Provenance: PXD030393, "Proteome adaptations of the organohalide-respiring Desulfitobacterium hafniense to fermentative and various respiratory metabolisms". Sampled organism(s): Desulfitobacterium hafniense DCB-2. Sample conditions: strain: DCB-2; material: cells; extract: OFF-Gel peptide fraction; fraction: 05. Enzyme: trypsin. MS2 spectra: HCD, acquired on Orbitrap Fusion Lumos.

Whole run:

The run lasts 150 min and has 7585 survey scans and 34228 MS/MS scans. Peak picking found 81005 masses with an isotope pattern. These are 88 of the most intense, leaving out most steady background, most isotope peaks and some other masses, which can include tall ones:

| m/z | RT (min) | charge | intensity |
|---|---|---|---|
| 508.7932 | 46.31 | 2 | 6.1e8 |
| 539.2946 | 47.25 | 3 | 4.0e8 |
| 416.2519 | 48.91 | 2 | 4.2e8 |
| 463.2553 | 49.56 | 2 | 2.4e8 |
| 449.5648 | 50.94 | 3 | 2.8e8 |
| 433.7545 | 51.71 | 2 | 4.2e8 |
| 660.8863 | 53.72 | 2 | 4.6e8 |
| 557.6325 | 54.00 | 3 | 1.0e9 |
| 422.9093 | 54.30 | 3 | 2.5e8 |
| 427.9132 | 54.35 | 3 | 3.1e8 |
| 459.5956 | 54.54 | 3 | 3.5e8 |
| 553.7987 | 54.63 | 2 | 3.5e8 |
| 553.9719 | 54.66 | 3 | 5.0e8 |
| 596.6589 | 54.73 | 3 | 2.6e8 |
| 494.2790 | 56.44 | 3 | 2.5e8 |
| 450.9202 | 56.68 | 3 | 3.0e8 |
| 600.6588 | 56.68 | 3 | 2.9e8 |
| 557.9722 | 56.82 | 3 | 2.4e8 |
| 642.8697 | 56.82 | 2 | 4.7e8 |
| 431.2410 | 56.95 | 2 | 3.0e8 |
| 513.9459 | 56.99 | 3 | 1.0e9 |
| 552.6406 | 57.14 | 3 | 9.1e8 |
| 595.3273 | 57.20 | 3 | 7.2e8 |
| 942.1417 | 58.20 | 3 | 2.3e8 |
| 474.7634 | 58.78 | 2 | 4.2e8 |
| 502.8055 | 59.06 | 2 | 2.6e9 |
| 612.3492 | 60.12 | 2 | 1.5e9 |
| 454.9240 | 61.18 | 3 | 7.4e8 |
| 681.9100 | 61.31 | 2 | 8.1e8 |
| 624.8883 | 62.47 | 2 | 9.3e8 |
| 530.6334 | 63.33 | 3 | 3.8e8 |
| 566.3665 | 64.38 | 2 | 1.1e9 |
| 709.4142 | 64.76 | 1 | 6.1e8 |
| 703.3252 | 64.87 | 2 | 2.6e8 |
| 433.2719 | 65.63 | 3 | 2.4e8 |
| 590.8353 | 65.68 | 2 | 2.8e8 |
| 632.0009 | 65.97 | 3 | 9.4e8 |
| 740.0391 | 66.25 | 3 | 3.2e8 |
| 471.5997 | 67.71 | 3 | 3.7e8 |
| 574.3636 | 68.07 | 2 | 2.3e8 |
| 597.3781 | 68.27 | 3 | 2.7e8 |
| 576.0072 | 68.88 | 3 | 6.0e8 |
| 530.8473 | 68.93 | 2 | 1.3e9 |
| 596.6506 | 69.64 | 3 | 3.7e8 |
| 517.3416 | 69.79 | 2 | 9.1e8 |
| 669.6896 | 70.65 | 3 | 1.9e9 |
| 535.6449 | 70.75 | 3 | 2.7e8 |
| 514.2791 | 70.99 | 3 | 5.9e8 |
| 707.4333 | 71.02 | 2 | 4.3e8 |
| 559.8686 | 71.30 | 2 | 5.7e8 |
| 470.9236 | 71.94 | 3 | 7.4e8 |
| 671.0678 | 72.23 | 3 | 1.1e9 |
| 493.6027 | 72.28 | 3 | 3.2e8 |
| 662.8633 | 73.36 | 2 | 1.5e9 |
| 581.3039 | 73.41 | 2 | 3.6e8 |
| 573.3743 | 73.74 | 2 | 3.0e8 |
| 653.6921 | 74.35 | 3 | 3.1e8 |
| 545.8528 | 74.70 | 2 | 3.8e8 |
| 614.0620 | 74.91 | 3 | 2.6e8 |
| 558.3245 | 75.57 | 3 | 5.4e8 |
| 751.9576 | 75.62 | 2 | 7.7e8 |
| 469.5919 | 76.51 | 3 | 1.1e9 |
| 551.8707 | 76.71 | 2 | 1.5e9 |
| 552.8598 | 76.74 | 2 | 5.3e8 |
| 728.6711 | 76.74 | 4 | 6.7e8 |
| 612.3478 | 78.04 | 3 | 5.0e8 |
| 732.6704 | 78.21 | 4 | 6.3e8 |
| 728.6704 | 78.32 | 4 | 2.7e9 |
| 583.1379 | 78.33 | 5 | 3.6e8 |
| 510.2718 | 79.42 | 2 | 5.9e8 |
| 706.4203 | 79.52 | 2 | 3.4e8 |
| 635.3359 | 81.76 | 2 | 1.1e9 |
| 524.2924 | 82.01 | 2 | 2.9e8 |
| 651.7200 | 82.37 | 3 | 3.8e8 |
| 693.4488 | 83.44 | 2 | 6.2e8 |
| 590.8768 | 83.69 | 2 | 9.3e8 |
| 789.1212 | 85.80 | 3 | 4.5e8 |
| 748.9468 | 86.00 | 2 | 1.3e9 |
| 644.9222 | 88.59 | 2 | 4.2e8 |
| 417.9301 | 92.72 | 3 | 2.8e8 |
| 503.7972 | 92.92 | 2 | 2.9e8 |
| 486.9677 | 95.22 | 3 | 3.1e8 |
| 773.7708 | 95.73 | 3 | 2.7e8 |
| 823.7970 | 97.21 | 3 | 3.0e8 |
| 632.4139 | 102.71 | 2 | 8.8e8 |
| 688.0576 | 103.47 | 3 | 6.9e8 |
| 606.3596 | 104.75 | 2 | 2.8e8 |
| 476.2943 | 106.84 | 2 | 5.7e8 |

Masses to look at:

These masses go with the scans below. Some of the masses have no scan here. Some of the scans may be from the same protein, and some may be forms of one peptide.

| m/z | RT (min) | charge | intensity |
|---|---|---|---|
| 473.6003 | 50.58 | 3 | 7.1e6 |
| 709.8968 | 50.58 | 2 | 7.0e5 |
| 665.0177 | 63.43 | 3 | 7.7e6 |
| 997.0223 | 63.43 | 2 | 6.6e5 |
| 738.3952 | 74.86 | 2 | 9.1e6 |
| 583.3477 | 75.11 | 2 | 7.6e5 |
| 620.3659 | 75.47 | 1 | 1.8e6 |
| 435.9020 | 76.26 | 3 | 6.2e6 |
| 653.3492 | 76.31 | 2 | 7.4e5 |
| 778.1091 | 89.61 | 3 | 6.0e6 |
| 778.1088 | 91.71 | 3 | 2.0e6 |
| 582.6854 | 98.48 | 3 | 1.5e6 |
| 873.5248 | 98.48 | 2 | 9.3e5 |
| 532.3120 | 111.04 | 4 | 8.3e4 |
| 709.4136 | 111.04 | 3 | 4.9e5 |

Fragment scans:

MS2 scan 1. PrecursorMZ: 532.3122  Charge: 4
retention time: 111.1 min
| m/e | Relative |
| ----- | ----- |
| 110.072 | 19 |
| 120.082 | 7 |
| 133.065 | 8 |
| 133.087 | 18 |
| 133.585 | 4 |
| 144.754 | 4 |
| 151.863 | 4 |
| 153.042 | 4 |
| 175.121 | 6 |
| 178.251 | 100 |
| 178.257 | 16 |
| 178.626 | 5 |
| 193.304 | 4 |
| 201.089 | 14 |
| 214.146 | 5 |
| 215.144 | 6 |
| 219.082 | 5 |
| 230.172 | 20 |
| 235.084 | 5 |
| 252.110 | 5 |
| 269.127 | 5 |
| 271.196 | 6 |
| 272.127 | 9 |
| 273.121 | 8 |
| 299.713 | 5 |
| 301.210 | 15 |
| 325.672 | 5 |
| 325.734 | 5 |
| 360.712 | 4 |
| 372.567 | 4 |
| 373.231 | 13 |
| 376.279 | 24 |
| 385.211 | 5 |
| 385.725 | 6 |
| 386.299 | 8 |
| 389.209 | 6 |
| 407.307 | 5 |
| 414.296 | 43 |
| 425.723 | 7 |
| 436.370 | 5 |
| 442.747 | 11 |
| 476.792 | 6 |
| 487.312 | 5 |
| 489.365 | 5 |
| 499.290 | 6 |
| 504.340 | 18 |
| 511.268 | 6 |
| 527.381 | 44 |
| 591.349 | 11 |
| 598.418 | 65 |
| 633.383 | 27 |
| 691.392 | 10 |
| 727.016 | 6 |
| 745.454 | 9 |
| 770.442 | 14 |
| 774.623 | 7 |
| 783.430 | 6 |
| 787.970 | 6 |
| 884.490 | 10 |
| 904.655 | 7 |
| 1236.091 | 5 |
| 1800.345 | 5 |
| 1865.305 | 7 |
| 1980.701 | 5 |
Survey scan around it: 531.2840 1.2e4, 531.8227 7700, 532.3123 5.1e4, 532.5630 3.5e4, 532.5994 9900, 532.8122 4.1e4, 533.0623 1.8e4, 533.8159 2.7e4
ID: (tmt)-ALLAM(ox)AEALLNHEQK(tmt)
Reliability: 99%
Protein: Gamma-glutamyl phosphate reductase (proA, B8FUB6)
Peak assignments: 110.072 imm(H), 201.089 int. AE, 219.082 int. AM(ox), 230.172 intact tag, 252.110 int. NH, 272.127 int. AEA, 301.210 b1, 376.279 y1, 385.211 int. AEAL, 385.725 y4++, 386.299 a2, 414.296 b2, 442.747 y5++, 487.312 y2-NH3, 499.290 y6++, 504.340 y2, 527.381 b3, 591.349 y8++, 598.418 b4, 633.383 y3, 691.392 y10++, 745.454 b5, 770.442 y4, 884.490 y5

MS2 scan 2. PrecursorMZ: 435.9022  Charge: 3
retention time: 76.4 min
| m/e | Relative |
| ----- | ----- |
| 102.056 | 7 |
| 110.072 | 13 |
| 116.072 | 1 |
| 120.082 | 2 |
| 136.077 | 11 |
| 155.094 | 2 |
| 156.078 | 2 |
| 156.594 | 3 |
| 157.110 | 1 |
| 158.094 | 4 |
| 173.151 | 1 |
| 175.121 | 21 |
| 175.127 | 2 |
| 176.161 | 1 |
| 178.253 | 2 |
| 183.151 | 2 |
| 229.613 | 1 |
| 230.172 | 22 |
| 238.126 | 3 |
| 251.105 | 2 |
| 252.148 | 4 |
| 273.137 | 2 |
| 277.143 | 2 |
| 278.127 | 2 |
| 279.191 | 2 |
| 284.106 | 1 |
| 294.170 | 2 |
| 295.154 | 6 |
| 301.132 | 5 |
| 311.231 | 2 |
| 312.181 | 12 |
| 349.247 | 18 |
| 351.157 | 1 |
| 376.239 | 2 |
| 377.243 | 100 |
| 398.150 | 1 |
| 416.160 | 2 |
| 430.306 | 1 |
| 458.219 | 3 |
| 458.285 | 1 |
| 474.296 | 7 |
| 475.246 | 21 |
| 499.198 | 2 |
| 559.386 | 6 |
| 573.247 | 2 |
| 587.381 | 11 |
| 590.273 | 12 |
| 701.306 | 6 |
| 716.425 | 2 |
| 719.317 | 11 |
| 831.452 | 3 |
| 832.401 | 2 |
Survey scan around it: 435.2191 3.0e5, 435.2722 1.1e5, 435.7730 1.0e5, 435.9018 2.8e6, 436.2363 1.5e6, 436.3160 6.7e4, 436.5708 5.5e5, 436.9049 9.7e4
ID: (tmt)-FPLEDYHR
Reliability: 99%
Protein: Recombinase RmuC (Dhaf_3231, B8G1J7)
Peak assignments: 102.056 imm(E), 110.072 imm(H), 120.082 imm(F), 136.077 imm(Y), 156.594 y2++, 157.110 y1-H2O, 158.094 y1-NH3, 175.121 y1, 229.613 y3-NH3++, 230.172 intact tag, 238.126 y3++, 273.137 int. YH-CO, 294.170 y2-H2O, 295.154 y2-NH3, 301.132 int. YH, 312.181 y2, 349.247 a1, 351.157 y5-H2O++, 377.243 b1, 416.160 int. DYH, 458.219 y3-NH3, 474.296 b2, 475.246 y3, 559.386 a3, 573.247 y4-NH3, 587.381 b3, 590.273 y4, 701.306 y5-H2O, 716.425 b4, 719.317 y5, 831.452 b5, 832.401 y6

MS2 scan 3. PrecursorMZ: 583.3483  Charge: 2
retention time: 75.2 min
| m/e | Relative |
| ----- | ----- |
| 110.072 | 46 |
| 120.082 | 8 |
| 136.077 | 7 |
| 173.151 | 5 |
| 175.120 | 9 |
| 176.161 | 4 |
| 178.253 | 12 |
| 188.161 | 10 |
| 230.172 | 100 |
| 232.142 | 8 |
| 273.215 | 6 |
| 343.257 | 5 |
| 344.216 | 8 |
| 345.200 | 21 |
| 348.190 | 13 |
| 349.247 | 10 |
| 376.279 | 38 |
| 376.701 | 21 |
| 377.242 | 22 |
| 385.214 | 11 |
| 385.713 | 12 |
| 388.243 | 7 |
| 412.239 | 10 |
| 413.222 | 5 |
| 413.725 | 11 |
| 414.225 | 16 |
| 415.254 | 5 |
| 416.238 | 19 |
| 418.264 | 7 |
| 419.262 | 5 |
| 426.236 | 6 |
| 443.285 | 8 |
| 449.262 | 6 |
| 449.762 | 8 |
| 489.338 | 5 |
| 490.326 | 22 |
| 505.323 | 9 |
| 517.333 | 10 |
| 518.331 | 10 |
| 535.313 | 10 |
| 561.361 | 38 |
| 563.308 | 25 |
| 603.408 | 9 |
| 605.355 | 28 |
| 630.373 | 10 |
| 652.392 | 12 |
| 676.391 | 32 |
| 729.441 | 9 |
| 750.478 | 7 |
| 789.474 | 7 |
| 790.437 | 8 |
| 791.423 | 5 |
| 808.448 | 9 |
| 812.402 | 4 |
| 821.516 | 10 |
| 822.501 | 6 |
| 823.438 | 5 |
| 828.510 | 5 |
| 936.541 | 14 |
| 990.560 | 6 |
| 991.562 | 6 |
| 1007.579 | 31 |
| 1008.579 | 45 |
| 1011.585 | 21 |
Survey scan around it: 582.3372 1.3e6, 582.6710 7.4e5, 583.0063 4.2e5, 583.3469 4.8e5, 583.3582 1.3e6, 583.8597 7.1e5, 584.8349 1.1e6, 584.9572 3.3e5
ID: (tmt)-LAESVVYR
Reliability: 80%
Protein: Acyl-CoA dehydrogenase domain protein (Dhaf_4530, B8FWN3), if the peptide is right
Peak assignments: 136.077 imm(Y), 175.120 y1, 230.172 intact tag, 343.257 b1, 376.701 y6++, 630.373 b4, 729.441 b5, 823.438 y7, 828.510 b6

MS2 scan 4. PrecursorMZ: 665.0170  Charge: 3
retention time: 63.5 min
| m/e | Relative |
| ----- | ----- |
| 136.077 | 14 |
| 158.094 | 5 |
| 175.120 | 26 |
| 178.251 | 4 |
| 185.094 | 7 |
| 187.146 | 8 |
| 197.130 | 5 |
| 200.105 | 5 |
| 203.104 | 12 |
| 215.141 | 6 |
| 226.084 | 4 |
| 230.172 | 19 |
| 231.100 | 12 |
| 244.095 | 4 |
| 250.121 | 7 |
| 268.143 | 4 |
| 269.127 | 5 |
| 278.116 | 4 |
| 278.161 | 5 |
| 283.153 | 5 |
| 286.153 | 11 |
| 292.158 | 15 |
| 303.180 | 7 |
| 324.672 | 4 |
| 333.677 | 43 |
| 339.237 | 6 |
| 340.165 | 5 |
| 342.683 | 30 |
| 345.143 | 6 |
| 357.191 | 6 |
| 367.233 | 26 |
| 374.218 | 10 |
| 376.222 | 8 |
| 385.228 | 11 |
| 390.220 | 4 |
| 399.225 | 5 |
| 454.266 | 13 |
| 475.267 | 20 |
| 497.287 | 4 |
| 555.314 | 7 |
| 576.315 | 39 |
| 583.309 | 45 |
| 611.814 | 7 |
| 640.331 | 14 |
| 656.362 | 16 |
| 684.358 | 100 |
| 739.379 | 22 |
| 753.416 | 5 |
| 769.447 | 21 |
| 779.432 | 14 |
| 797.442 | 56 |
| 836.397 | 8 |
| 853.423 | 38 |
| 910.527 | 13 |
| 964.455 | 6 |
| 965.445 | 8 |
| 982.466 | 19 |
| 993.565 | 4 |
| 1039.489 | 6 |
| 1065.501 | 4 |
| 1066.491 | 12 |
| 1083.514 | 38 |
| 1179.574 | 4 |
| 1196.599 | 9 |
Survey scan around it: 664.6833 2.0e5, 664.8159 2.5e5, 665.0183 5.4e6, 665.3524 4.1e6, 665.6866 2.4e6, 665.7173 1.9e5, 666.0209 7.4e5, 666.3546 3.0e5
ID: (tmt)-HSETIITENYTTAQR
Reliability: 99%
Protein: Gamma-glutamyl phosphate reductase (proA, B8FUB6)
Peak assignments: 136.077 imm(Y), 158.094 y1-NH3, 175.120 y1, 185.094 int. TT-H2O, 187.146 int. TI-CO, 197.130 int. TI-H2O, 200.105 int. AQ, 203.104 int. TT, 215.141 int. TI, 226.084 int. EN-H2O, 230.172 intact tag, 231.100 int. ET, 244.095 int. EN, 250.121 int. NY-CO, 278.116 int. NY, 283.153 b3-H2O++, 286.153 y2-NH3, 292.158 b3++, 303.180 y2, 333.677 b4-H2O++, 339.237 a1, 342.683 b4++, 345.143 int. TEN, 357.191 y3-NH3, 367.233 b1, 374.218 y3, 390.220 b5-H2O++, 399.225 b5++, 454.266 b2, 475.267 y4, 497.287 b7-H2O++, 555.314 a3, 576.315 y5, 583.309 b3, 656.362 a4, 684.358 b4, 739.379 y6, 769.447 a5, 779.432 b5-H2O, 797.442 b5, 836.397 y7-NH3, 853.423 y7, 910.527 b6, 964.455 y8-H2O, 965.445 y8-NH3, 982.466 y8, 993.565 b7-H2O, 1065.501 y9-H2O, 1066.491 y9-NH3, 1083.514 y9, 1179.574 y10-NH3, 1196.599 y10

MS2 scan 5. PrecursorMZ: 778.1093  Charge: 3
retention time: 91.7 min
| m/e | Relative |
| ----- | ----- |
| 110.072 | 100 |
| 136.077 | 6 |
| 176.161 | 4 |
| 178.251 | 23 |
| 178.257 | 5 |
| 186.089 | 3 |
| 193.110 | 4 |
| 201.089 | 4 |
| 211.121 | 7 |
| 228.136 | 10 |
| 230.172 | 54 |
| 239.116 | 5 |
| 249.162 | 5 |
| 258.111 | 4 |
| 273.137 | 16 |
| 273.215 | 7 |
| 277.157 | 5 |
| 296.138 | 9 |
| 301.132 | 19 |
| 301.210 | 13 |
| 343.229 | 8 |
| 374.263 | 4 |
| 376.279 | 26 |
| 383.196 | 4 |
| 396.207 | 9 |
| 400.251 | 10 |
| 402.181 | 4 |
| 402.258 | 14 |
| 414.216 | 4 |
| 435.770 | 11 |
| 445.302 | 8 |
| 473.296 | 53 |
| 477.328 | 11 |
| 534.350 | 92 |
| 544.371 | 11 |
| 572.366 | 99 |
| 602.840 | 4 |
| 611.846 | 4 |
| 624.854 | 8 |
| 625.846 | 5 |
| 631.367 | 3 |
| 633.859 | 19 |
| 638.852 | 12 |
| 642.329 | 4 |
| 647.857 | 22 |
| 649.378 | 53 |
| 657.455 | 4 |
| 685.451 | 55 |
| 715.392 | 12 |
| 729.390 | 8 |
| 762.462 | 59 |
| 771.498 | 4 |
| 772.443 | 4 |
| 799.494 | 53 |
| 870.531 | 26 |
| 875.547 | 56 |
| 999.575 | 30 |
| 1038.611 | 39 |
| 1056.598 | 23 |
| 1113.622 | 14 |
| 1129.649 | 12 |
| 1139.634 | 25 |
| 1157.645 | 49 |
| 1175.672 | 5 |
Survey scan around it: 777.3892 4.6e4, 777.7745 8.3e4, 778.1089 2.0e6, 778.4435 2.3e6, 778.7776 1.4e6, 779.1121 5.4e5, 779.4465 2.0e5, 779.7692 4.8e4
ID: (tmt)-ATAVLNAEGTHYLLN(deam)GTK(tmt)
Reliability: 99%
Protein: Acyl-CoA dehydrogenase domain protein (Dhaf_4530, B8FWN3)
Peak assignments: 110.072 imm(H), 136.077 imm(Y), 186.089 int. NA, 201.089 int. AE, 211.121 int. TH-CO, 228.136 int. LN, 230.172 intact tag, 239.116 int. TH, 249.162 int. YL-CO, 258.111 int. AEG, 273.137 int. HY-CO, 273.215 a1, 277.157 int. YL, 296.138 int. GTH, 301.132 int. HY, 301.210 b1, 374.263 a2, 376.279 y1, 402.181 int. THY, 402.258 b2, 414.216 int. HYL, 445.302 a3, 473.296 b3, 477.328 y2, 534.350 y3, 544.371 a4, 572.366 b4, 631.367 y4-H2O, 647.857 b11++, 649.378 y4, 657.455 a5, 685.451 b5, 729.390 b12++, 762.462 y5, 771.498 a6, 799.494 b6, 870.531 b7, 875.547 y6, 999.575 b8, 1038.611 y7, 1056.598 b9, 1129.649 a10, 1139.634 b10-H2O, 1157.645 b10, 1175.672 y8

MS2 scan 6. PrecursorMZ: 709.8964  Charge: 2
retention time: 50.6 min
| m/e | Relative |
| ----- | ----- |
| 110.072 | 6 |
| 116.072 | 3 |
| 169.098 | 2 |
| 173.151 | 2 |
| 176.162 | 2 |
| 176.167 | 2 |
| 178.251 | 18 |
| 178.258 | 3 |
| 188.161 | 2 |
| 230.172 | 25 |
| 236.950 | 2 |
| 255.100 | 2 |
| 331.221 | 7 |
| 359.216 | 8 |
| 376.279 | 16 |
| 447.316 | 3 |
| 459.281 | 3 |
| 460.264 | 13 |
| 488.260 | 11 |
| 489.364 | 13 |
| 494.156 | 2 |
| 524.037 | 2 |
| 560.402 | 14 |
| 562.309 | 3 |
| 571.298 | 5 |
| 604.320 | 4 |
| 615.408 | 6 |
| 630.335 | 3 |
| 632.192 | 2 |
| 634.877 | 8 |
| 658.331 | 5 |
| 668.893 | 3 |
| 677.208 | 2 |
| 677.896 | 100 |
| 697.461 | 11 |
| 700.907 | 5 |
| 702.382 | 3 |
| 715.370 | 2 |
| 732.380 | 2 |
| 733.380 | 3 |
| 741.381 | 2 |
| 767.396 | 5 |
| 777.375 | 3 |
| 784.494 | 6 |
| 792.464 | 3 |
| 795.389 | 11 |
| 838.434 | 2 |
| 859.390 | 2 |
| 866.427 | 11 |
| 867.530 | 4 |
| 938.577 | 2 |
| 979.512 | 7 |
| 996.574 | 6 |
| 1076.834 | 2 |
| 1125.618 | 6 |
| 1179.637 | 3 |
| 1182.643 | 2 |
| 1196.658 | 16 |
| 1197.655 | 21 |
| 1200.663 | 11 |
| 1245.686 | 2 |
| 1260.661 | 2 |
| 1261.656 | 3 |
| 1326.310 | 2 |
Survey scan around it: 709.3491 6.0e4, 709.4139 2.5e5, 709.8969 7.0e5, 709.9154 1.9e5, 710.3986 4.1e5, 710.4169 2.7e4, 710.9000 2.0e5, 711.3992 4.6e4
ID: (tmt)-EEM(ox)SHALK(tmt)
Reliability: 99%
Protein: Recombinase RmuC (Dhaf_3231, B8G1J7)
Peak assignments: 110.072 imm(H), 230.172 intact tag, 331.221 a1, 359.216 b1, 376.279 y1, 460.264 a2, 488.260 b2, 489.364 y2, 560.402 y3, 571.298 b3-CH4SO, 658.331 b4-CH4SO, 677.896 parent-CH4SO++, 697.461 y4, 784.494 y5, 795.389 b5-CH4SO, 859.390 b5, 866.427 b6-CH4SO, 867.530 y6-CH4SO, 979.512 b7-CH4SO, 996.574 y7-CH4SO

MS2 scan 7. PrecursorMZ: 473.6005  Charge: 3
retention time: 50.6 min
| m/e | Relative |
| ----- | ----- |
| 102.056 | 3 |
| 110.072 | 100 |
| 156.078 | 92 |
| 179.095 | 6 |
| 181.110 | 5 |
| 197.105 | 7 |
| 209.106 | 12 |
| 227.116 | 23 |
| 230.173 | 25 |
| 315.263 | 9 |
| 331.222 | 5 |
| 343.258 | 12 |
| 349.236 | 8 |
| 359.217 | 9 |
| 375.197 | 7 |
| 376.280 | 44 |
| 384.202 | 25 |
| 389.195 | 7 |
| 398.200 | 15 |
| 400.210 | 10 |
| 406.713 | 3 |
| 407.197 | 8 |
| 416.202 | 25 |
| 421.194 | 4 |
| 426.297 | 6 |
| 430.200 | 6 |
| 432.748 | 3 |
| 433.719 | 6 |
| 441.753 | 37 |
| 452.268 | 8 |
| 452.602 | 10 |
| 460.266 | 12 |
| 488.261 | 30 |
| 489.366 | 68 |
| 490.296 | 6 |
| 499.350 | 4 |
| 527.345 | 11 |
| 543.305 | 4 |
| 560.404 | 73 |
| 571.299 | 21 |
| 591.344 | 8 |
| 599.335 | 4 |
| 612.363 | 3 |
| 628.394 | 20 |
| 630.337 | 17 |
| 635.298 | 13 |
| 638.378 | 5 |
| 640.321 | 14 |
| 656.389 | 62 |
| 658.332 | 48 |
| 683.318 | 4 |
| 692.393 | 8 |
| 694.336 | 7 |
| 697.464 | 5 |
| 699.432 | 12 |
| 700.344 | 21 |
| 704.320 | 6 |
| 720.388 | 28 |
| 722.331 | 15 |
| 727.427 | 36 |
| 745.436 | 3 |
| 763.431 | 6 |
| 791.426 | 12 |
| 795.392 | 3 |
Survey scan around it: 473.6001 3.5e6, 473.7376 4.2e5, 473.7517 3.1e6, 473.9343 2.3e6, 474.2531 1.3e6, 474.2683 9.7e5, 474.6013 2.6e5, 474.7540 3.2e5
The same neutral mass as scan 6, in a different charge state and at about the same time. Shared peaks include scan 6's b1, b2, y1, y2, y3 and y4.
ID: (tmt)-EEM(ox)SHALK(tmt)
Reliability: 99%
Protein: Recombinase RmuC (Dhaf_3231, B8G1J7)
Peak assignments: 102.056 imm(E), 110.072 imm(H), 230.173 intact tag, 331.222 a1, 349.236 y4++, 359.217 b1, 376.280 y1, 421.194 b5-H2O++, 430.200 b5++, 452.268 parent-CH4SO+++, 452.602 parent-CH4SO+++ isotope, 460.266 a2, 488.261 b2, 489.366 y2, 560.404 y3, 571.299 b3-CH4SO, 635.298 b3, 658.332 b4-CH4SO, 694.336 a4, 697.464 y4, 704.320 b4-H2O, 722.331 b4, 795.392 b5-CH4SO

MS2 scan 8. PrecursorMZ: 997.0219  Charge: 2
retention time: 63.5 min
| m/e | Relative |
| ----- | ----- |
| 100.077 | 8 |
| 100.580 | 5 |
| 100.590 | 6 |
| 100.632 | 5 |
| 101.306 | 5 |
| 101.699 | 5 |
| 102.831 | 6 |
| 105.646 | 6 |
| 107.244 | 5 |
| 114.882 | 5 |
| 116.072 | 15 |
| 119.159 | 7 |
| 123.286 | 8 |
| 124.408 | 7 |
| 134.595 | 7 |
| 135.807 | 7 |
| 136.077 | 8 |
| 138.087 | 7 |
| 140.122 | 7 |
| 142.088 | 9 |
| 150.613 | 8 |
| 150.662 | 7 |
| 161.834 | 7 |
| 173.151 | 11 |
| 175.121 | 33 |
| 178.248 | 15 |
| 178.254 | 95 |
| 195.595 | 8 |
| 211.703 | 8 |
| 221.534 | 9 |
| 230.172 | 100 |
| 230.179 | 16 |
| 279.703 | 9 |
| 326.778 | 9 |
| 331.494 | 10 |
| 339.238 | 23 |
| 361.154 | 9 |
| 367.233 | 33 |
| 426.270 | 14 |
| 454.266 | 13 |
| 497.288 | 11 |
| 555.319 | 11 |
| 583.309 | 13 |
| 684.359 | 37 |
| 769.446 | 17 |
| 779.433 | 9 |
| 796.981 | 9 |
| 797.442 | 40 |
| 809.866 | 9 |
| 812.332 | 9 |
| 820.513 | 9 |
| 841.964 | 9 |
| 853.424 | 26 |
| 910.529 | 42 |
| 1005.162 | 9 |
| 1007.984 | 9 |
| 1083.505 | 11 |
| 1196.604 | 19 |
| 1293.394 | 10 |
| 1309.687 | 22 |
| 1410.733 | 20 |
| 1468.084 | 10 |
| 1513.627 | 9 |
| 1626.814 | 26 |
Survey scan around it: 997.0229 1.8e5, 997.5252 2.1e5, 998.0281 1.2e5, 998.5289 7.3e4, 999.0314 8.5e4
Same neutral mass as scan 4, in a different charge state and at about the same time. Recurring here: scan 4's b2, b3, b4, b5, b6, y1, y7 and y10.
ID: (tmt)-HSETIITENYTTAQR
Reliability: 99%
Protein: Gamma-glutamyl phosphate reductase (proA, B8FUB6)
Peak assignments: 136.077 imm(Y), 175.121 y1, 230.172 intact tag, 339.238 a1, 367.233 b1, 426.270 a2, 454.266 b2, 497.288 b7-H2O++, 555.319 a3, 583.309 b3, 684.359 b4, 769.446 a5, 779.433 b5-H2O, 797.442 b5, 853.424 y7, 910.529 b6, 1196.604 y10, 1309.687 y11, 1410.733 y12, 1626.814 y14

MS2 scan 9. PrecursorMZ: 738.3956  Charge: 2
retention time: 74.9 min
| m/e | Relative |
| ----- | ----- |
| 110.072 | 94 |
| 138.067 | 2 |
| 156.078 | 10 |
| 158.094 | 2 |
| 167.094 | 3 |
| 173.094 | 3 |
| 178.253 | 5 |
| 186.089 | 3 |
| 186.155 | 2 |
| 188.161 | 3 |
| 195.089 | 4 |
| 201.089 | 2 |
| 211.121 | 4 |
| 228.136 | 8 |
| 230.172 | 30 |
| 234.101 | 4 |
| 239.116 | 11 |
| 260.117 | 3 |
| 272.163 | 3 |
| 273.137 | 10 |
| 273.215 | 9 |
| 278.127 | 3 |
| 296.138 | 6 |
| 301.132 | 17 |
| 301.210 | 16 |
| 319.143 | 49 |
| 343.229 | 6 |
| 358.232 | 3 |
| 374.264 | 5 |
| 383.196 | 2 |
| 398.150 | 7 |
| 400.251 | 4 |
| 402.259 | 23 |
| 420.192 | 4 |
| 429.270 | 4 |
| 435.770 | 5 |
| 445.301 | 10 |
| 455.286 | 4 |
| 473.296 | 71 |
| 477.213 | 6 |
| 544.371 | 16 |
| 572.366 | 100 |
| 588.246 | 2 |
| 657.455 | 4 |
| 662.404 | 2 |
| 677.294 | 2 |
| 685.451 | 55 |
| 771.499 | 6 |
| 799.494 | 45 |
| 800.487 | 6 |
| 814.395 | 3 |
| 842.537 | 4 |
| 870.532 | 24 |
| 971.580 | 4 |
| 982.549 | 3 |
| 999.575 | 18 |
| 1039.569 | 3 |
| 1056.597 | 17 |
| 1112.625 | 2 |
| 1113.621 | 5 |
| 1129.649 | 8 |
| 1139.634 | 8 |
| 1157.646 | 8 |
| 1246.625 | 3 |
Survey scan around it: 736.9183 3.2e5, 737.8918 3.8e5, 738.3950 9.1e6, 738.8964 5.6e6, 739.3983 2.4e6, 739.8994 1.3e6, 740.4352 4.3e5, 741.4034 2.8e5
Relative to scan 5, this peptide measures about 856.53 Da lighter. Shared peaks include that scan's b3, b4, b5, b6, b7, b8, b9 and b10. Moved by the same mass: that scan's y8 to 319.143 (y2 here).
ID: (tmt)-ATAVLNAEGTHY
Reliability: 99%
Protein: Acyl-CoA dehydrogenase domain protein (Dhaf_4530, B8FWN3)
Peak assignments: 110.072 imm(H), 158.094 int. NA-CO, 173.094 int. TA, 186.089 int. NA, 201.089 int. AE, 211.121 int. TH-CO, 228.136 int. LN, 230.172 intact tag, 239.116 int. TH, 272.163 int. TAV, 273.215 a1, 278.127 int. GTH-H2O, 296.138 int. GTH, 301.132 y2-H2O, 301.210 b1, 319.143 y2, 374.264 a2, 402.259 b2, 420.192 y3, 445.301 a3, 455.286 b3-H2O, 473.296 b3, 477.213 y4, 544.371 a4, 572.366 b4, 588.246 y5-H2O, 657.455 a5, 677.294 y6, 685.451 b5, 771.499 a6, 799.494 b6, 842.537 a7, 870.532 b7, 971.580 a8, 982.549 b8-NH3, 999.575 b8, 1039.569 b9-NH3, 1056.597 b9, 1129.649 a10, 1139.634 b10-H2O, 1157.646 b10

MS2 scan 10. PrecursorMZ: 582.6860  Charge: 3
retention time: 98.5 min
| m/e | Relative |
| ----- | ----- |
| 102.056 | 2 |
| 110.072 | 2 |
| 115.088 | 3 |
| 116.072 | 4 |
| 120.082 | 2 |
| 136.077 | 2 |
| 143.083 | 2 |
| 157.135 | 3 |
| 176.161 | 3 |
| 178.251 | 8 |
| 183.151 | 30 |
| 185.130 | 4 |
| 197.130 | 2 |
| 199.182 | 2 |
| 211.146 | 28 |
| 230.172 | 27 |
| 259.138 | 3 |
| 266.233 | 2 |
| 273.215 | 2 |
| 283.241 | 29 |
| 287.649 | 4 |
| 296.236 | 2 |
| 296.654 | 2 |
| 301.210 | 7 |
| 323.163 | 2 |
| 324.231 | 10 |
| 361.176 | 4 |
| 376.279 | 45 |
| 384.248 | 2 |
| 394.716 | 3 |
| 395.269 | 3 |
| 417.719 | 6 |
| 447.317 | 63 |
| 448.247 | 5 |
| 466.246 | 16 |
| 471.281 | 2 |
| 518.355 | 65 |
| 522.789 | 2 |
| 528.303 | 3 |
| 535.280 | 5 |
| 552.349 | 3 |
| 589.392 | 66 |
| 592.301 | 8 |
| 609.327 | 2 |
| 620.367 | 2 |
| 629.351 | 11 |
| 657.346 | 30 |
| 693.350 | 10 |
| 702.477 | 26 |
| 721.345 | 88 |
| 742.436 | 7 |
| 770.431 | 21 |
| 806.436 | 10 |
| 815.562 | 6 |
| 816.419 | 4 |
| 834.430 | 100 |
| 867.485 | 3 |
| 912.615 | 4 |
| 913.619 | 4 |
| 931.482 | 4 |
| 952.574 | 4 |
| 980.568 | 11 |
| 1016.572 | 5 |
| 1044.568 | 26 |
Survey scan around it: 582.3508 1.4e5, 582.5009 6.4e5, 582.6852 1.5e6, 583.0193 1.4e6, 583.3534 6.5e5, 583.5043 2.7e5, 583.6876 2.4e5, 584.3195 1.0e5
ID: (tmt)-AM(ox)SGELPLLAAAK(tmt)
Reliability: 99%
Protein: Acyl-CoA dehydrogenase domain protein (Dhaf_4530, B8FWN3)
Peak assignments: 102.056 imm(E), 115.088 int. AA-CO, 143.083 int. AA, 157.135 int. LA-CO, 183.151 int. LP-CO, 185.130 int. LA, 211.146 int. LP, 230.172 intact tag, 273.215 a1, 301.210 b1, 324.231 int. LPL, 376.279 y1, 384.248 b2-CH4SO, 395.269 int. PLLA, 447.317 y2, 448.247 b2, 471.281 b3-CH4SO, 518.355 y3, 528.303 b4-CH4SO, 535.280 b3, 589.392 y4, 592.301 b4, 657.346 b5-CH4SO, 693.350 a5, 702.477 y5, 721.345 b5, 770.431 b6-CH4SO, 806.436 a6, 815.562 y6, 816.419 b6-H2O, 834.430 b6, 867.485 b7-CH4SO, 912.615 y7, 913.619 y7 isotope, 931.482 b7, 980.568 b8-CH4SO, 1016.572 a8, 1044.568 b8

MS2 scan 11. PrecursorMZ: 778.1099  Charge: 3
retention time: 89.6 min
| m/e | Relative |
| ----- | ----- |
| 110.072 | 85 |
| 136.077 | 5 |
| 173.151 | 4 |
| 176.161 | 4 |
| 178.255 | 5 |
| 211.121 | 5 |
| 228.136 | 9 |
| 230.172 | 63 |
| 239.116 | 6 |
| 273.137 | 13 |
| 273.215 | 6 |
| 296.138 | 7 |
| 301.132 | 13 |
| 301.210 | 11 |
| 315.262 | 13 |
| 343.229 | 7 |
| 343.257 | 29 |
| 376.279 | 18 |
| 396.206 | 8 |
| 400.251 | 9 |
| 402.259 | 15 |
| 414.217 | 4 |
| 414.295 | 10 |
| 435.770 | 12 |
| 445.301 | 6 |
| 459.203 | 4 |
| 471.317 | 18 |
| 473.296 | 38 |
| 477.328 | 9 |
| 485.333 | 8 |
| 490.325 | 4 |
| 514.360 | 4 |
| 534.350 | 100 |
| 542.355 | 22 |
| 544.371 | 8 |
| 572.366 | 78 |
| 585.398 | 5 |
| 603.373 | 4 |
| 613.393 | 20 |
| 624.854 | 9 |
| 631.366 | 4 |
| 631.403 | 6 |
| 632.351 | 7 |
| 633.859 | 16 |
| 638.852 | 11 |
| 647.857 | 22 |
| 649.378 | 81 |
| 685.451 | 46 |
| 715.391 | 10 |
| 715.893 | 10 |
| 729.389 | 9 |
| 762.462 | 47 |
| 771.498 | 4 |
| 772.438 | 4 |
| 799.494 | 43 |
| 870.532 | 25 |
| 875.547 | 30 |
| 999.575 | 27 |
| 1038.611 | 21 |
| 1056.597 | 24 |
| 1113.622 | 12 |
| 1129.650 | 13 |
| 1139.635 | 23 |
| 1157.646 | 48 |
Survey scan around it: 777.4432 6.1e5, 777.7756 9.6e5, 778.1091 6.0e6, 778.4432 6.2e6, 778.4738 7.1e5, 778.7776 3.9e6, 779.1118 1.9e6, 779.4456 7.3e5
Same precursor as scan 5, but 2 min earlier. Shared peaks include scan 5's b12++, y1, y2, y3, y4, y5, y6 and y7.
ID: (tmt)-ATAVLNAEGTHYLLN(deam)GTK(tmt)
Reliability: 99%
Protein: Acyl-CoA dehydrogenase domain protein (Dhaf_4530, B8FWN3)
Peak assignments: 110.072 imm(H), 136.077 imm(Y), 211.121 int. TH-CO, 228.136 int. LN, 230.172 intact tag, 239.116 int. TH, 273.137 int. HY-CO, 273.215 a1, 296.138 int. GTH, 301.132 int. HY, 301.210 b1, 376.279 y1, 402.259 b2, 414.217 int. HYL, 445.301 a3, 459.203 int. GTHY, 473.296 b3, 477.328 y2, 534.350 y3, 544.371 a4, 572.366 b4, 631.366 y4-H2O, 632.351 y4-NH3, 647.857 b11++, 649.378 y4, 685.451 b5, 729.389 b12++, 762.462 y5, 771.498 a6, 772.438 parent-NH3+++, 799.494 b6, 870.532 b7, 875.547 y6, 999.575 b8, 1038.611 y7, 1056.597 b9, 1129.650 a10, 1139.635 b10-H2O, 1157.646 b10

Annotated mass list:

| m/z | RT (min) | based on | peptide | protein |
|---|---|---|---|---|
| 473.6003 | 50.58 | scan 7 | (tmt)-EEM(ox)SHALK(tmt) | Recombinase RmuC (B8G1J7) |
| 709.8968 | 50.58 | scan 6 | (tmt)-EEM(ox)SHALK(tmt) | Recombinase RmuC (B8G1J7) |
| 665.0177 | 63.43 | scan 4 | (tmt)-HSETIITENYTTAQR | proA |
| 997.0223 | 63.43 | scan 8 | (tmt)-HSETIITENYTTAQR | proA |
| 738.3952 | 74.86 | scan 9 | (tmt)-ATAVLNAEGTHY | Acyl-CoA dehydrogenase domain protein (B8FWN3) |
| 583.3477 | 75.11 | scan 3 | (tmt)-LAESVVYR (uncertain) | Acyl-CoA dehydrogenase domain protein (B8FWN3), if the peptide is right |
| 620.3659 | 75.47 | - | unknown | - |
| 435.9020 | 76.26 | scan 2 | (tmt)-FPLEDYHR | Recombinase RmuC (B8G1J7) |
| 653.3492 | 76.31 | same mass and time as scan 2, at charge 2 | (tmt)-FPLEDYHR | Recombinase RmuC (B8G1J7) |
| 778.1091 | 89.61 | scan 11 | (tmt)-ATAVLNAEGTHYLLN(deam)GTK(tmt) | Acyl-CoA dehydrogenase domain protein (B8FWN3) |
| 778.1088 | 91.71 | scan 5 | (tmt)-ATAVLNAEGTHYLLN(deam)GTK(tmt) | Acyl-CoA dehydrogenase domain protein (B8FWN3) |
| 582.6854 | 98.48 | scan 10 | (tmt)-AM(ox)SGELPLLAAAK(tmt) | Acyl-CoA dehydrogenase domain protein (B8FWN3) |
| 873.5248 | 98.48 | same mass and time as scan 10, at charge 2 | (tmt)-AM(ox)SGELPLLAAAK(tmt) | Acyl-CoA dehydrogenase domain protein (B8FWN3) |
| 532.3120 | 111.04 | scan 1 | (tmt)-ALLAM(ox)AEALLNHEQK(tmt) | proA |
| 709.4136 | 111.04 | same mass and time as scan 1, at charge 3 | (tmt)-ALLAM(ox)AEALLNHEQK(tmt) | proA |

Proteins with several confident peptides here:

- Scans 1, 4 and 8: 2 peptides of Gamma-glutamyl phosphate reductase (proA, B8FUB6). These scans cover residues 32-46 and 340-354 of its 417 residues.
- Scans 2, 6 and 7: 2 peptides of Recombinase RmuC (Dhaf_3231, B8G1J7). These scans cover residues 83-90 and 270-277 of its 449 residues.
- Scans 5, 9, 10 and 11: 3 peptides of Acyl-CoA dehydrogenase domain protein (Dhaf_4530, B8FWN3). These scans cover residues 162-179 and 419-431 of its 591 residues. Scan 3 may belong here too.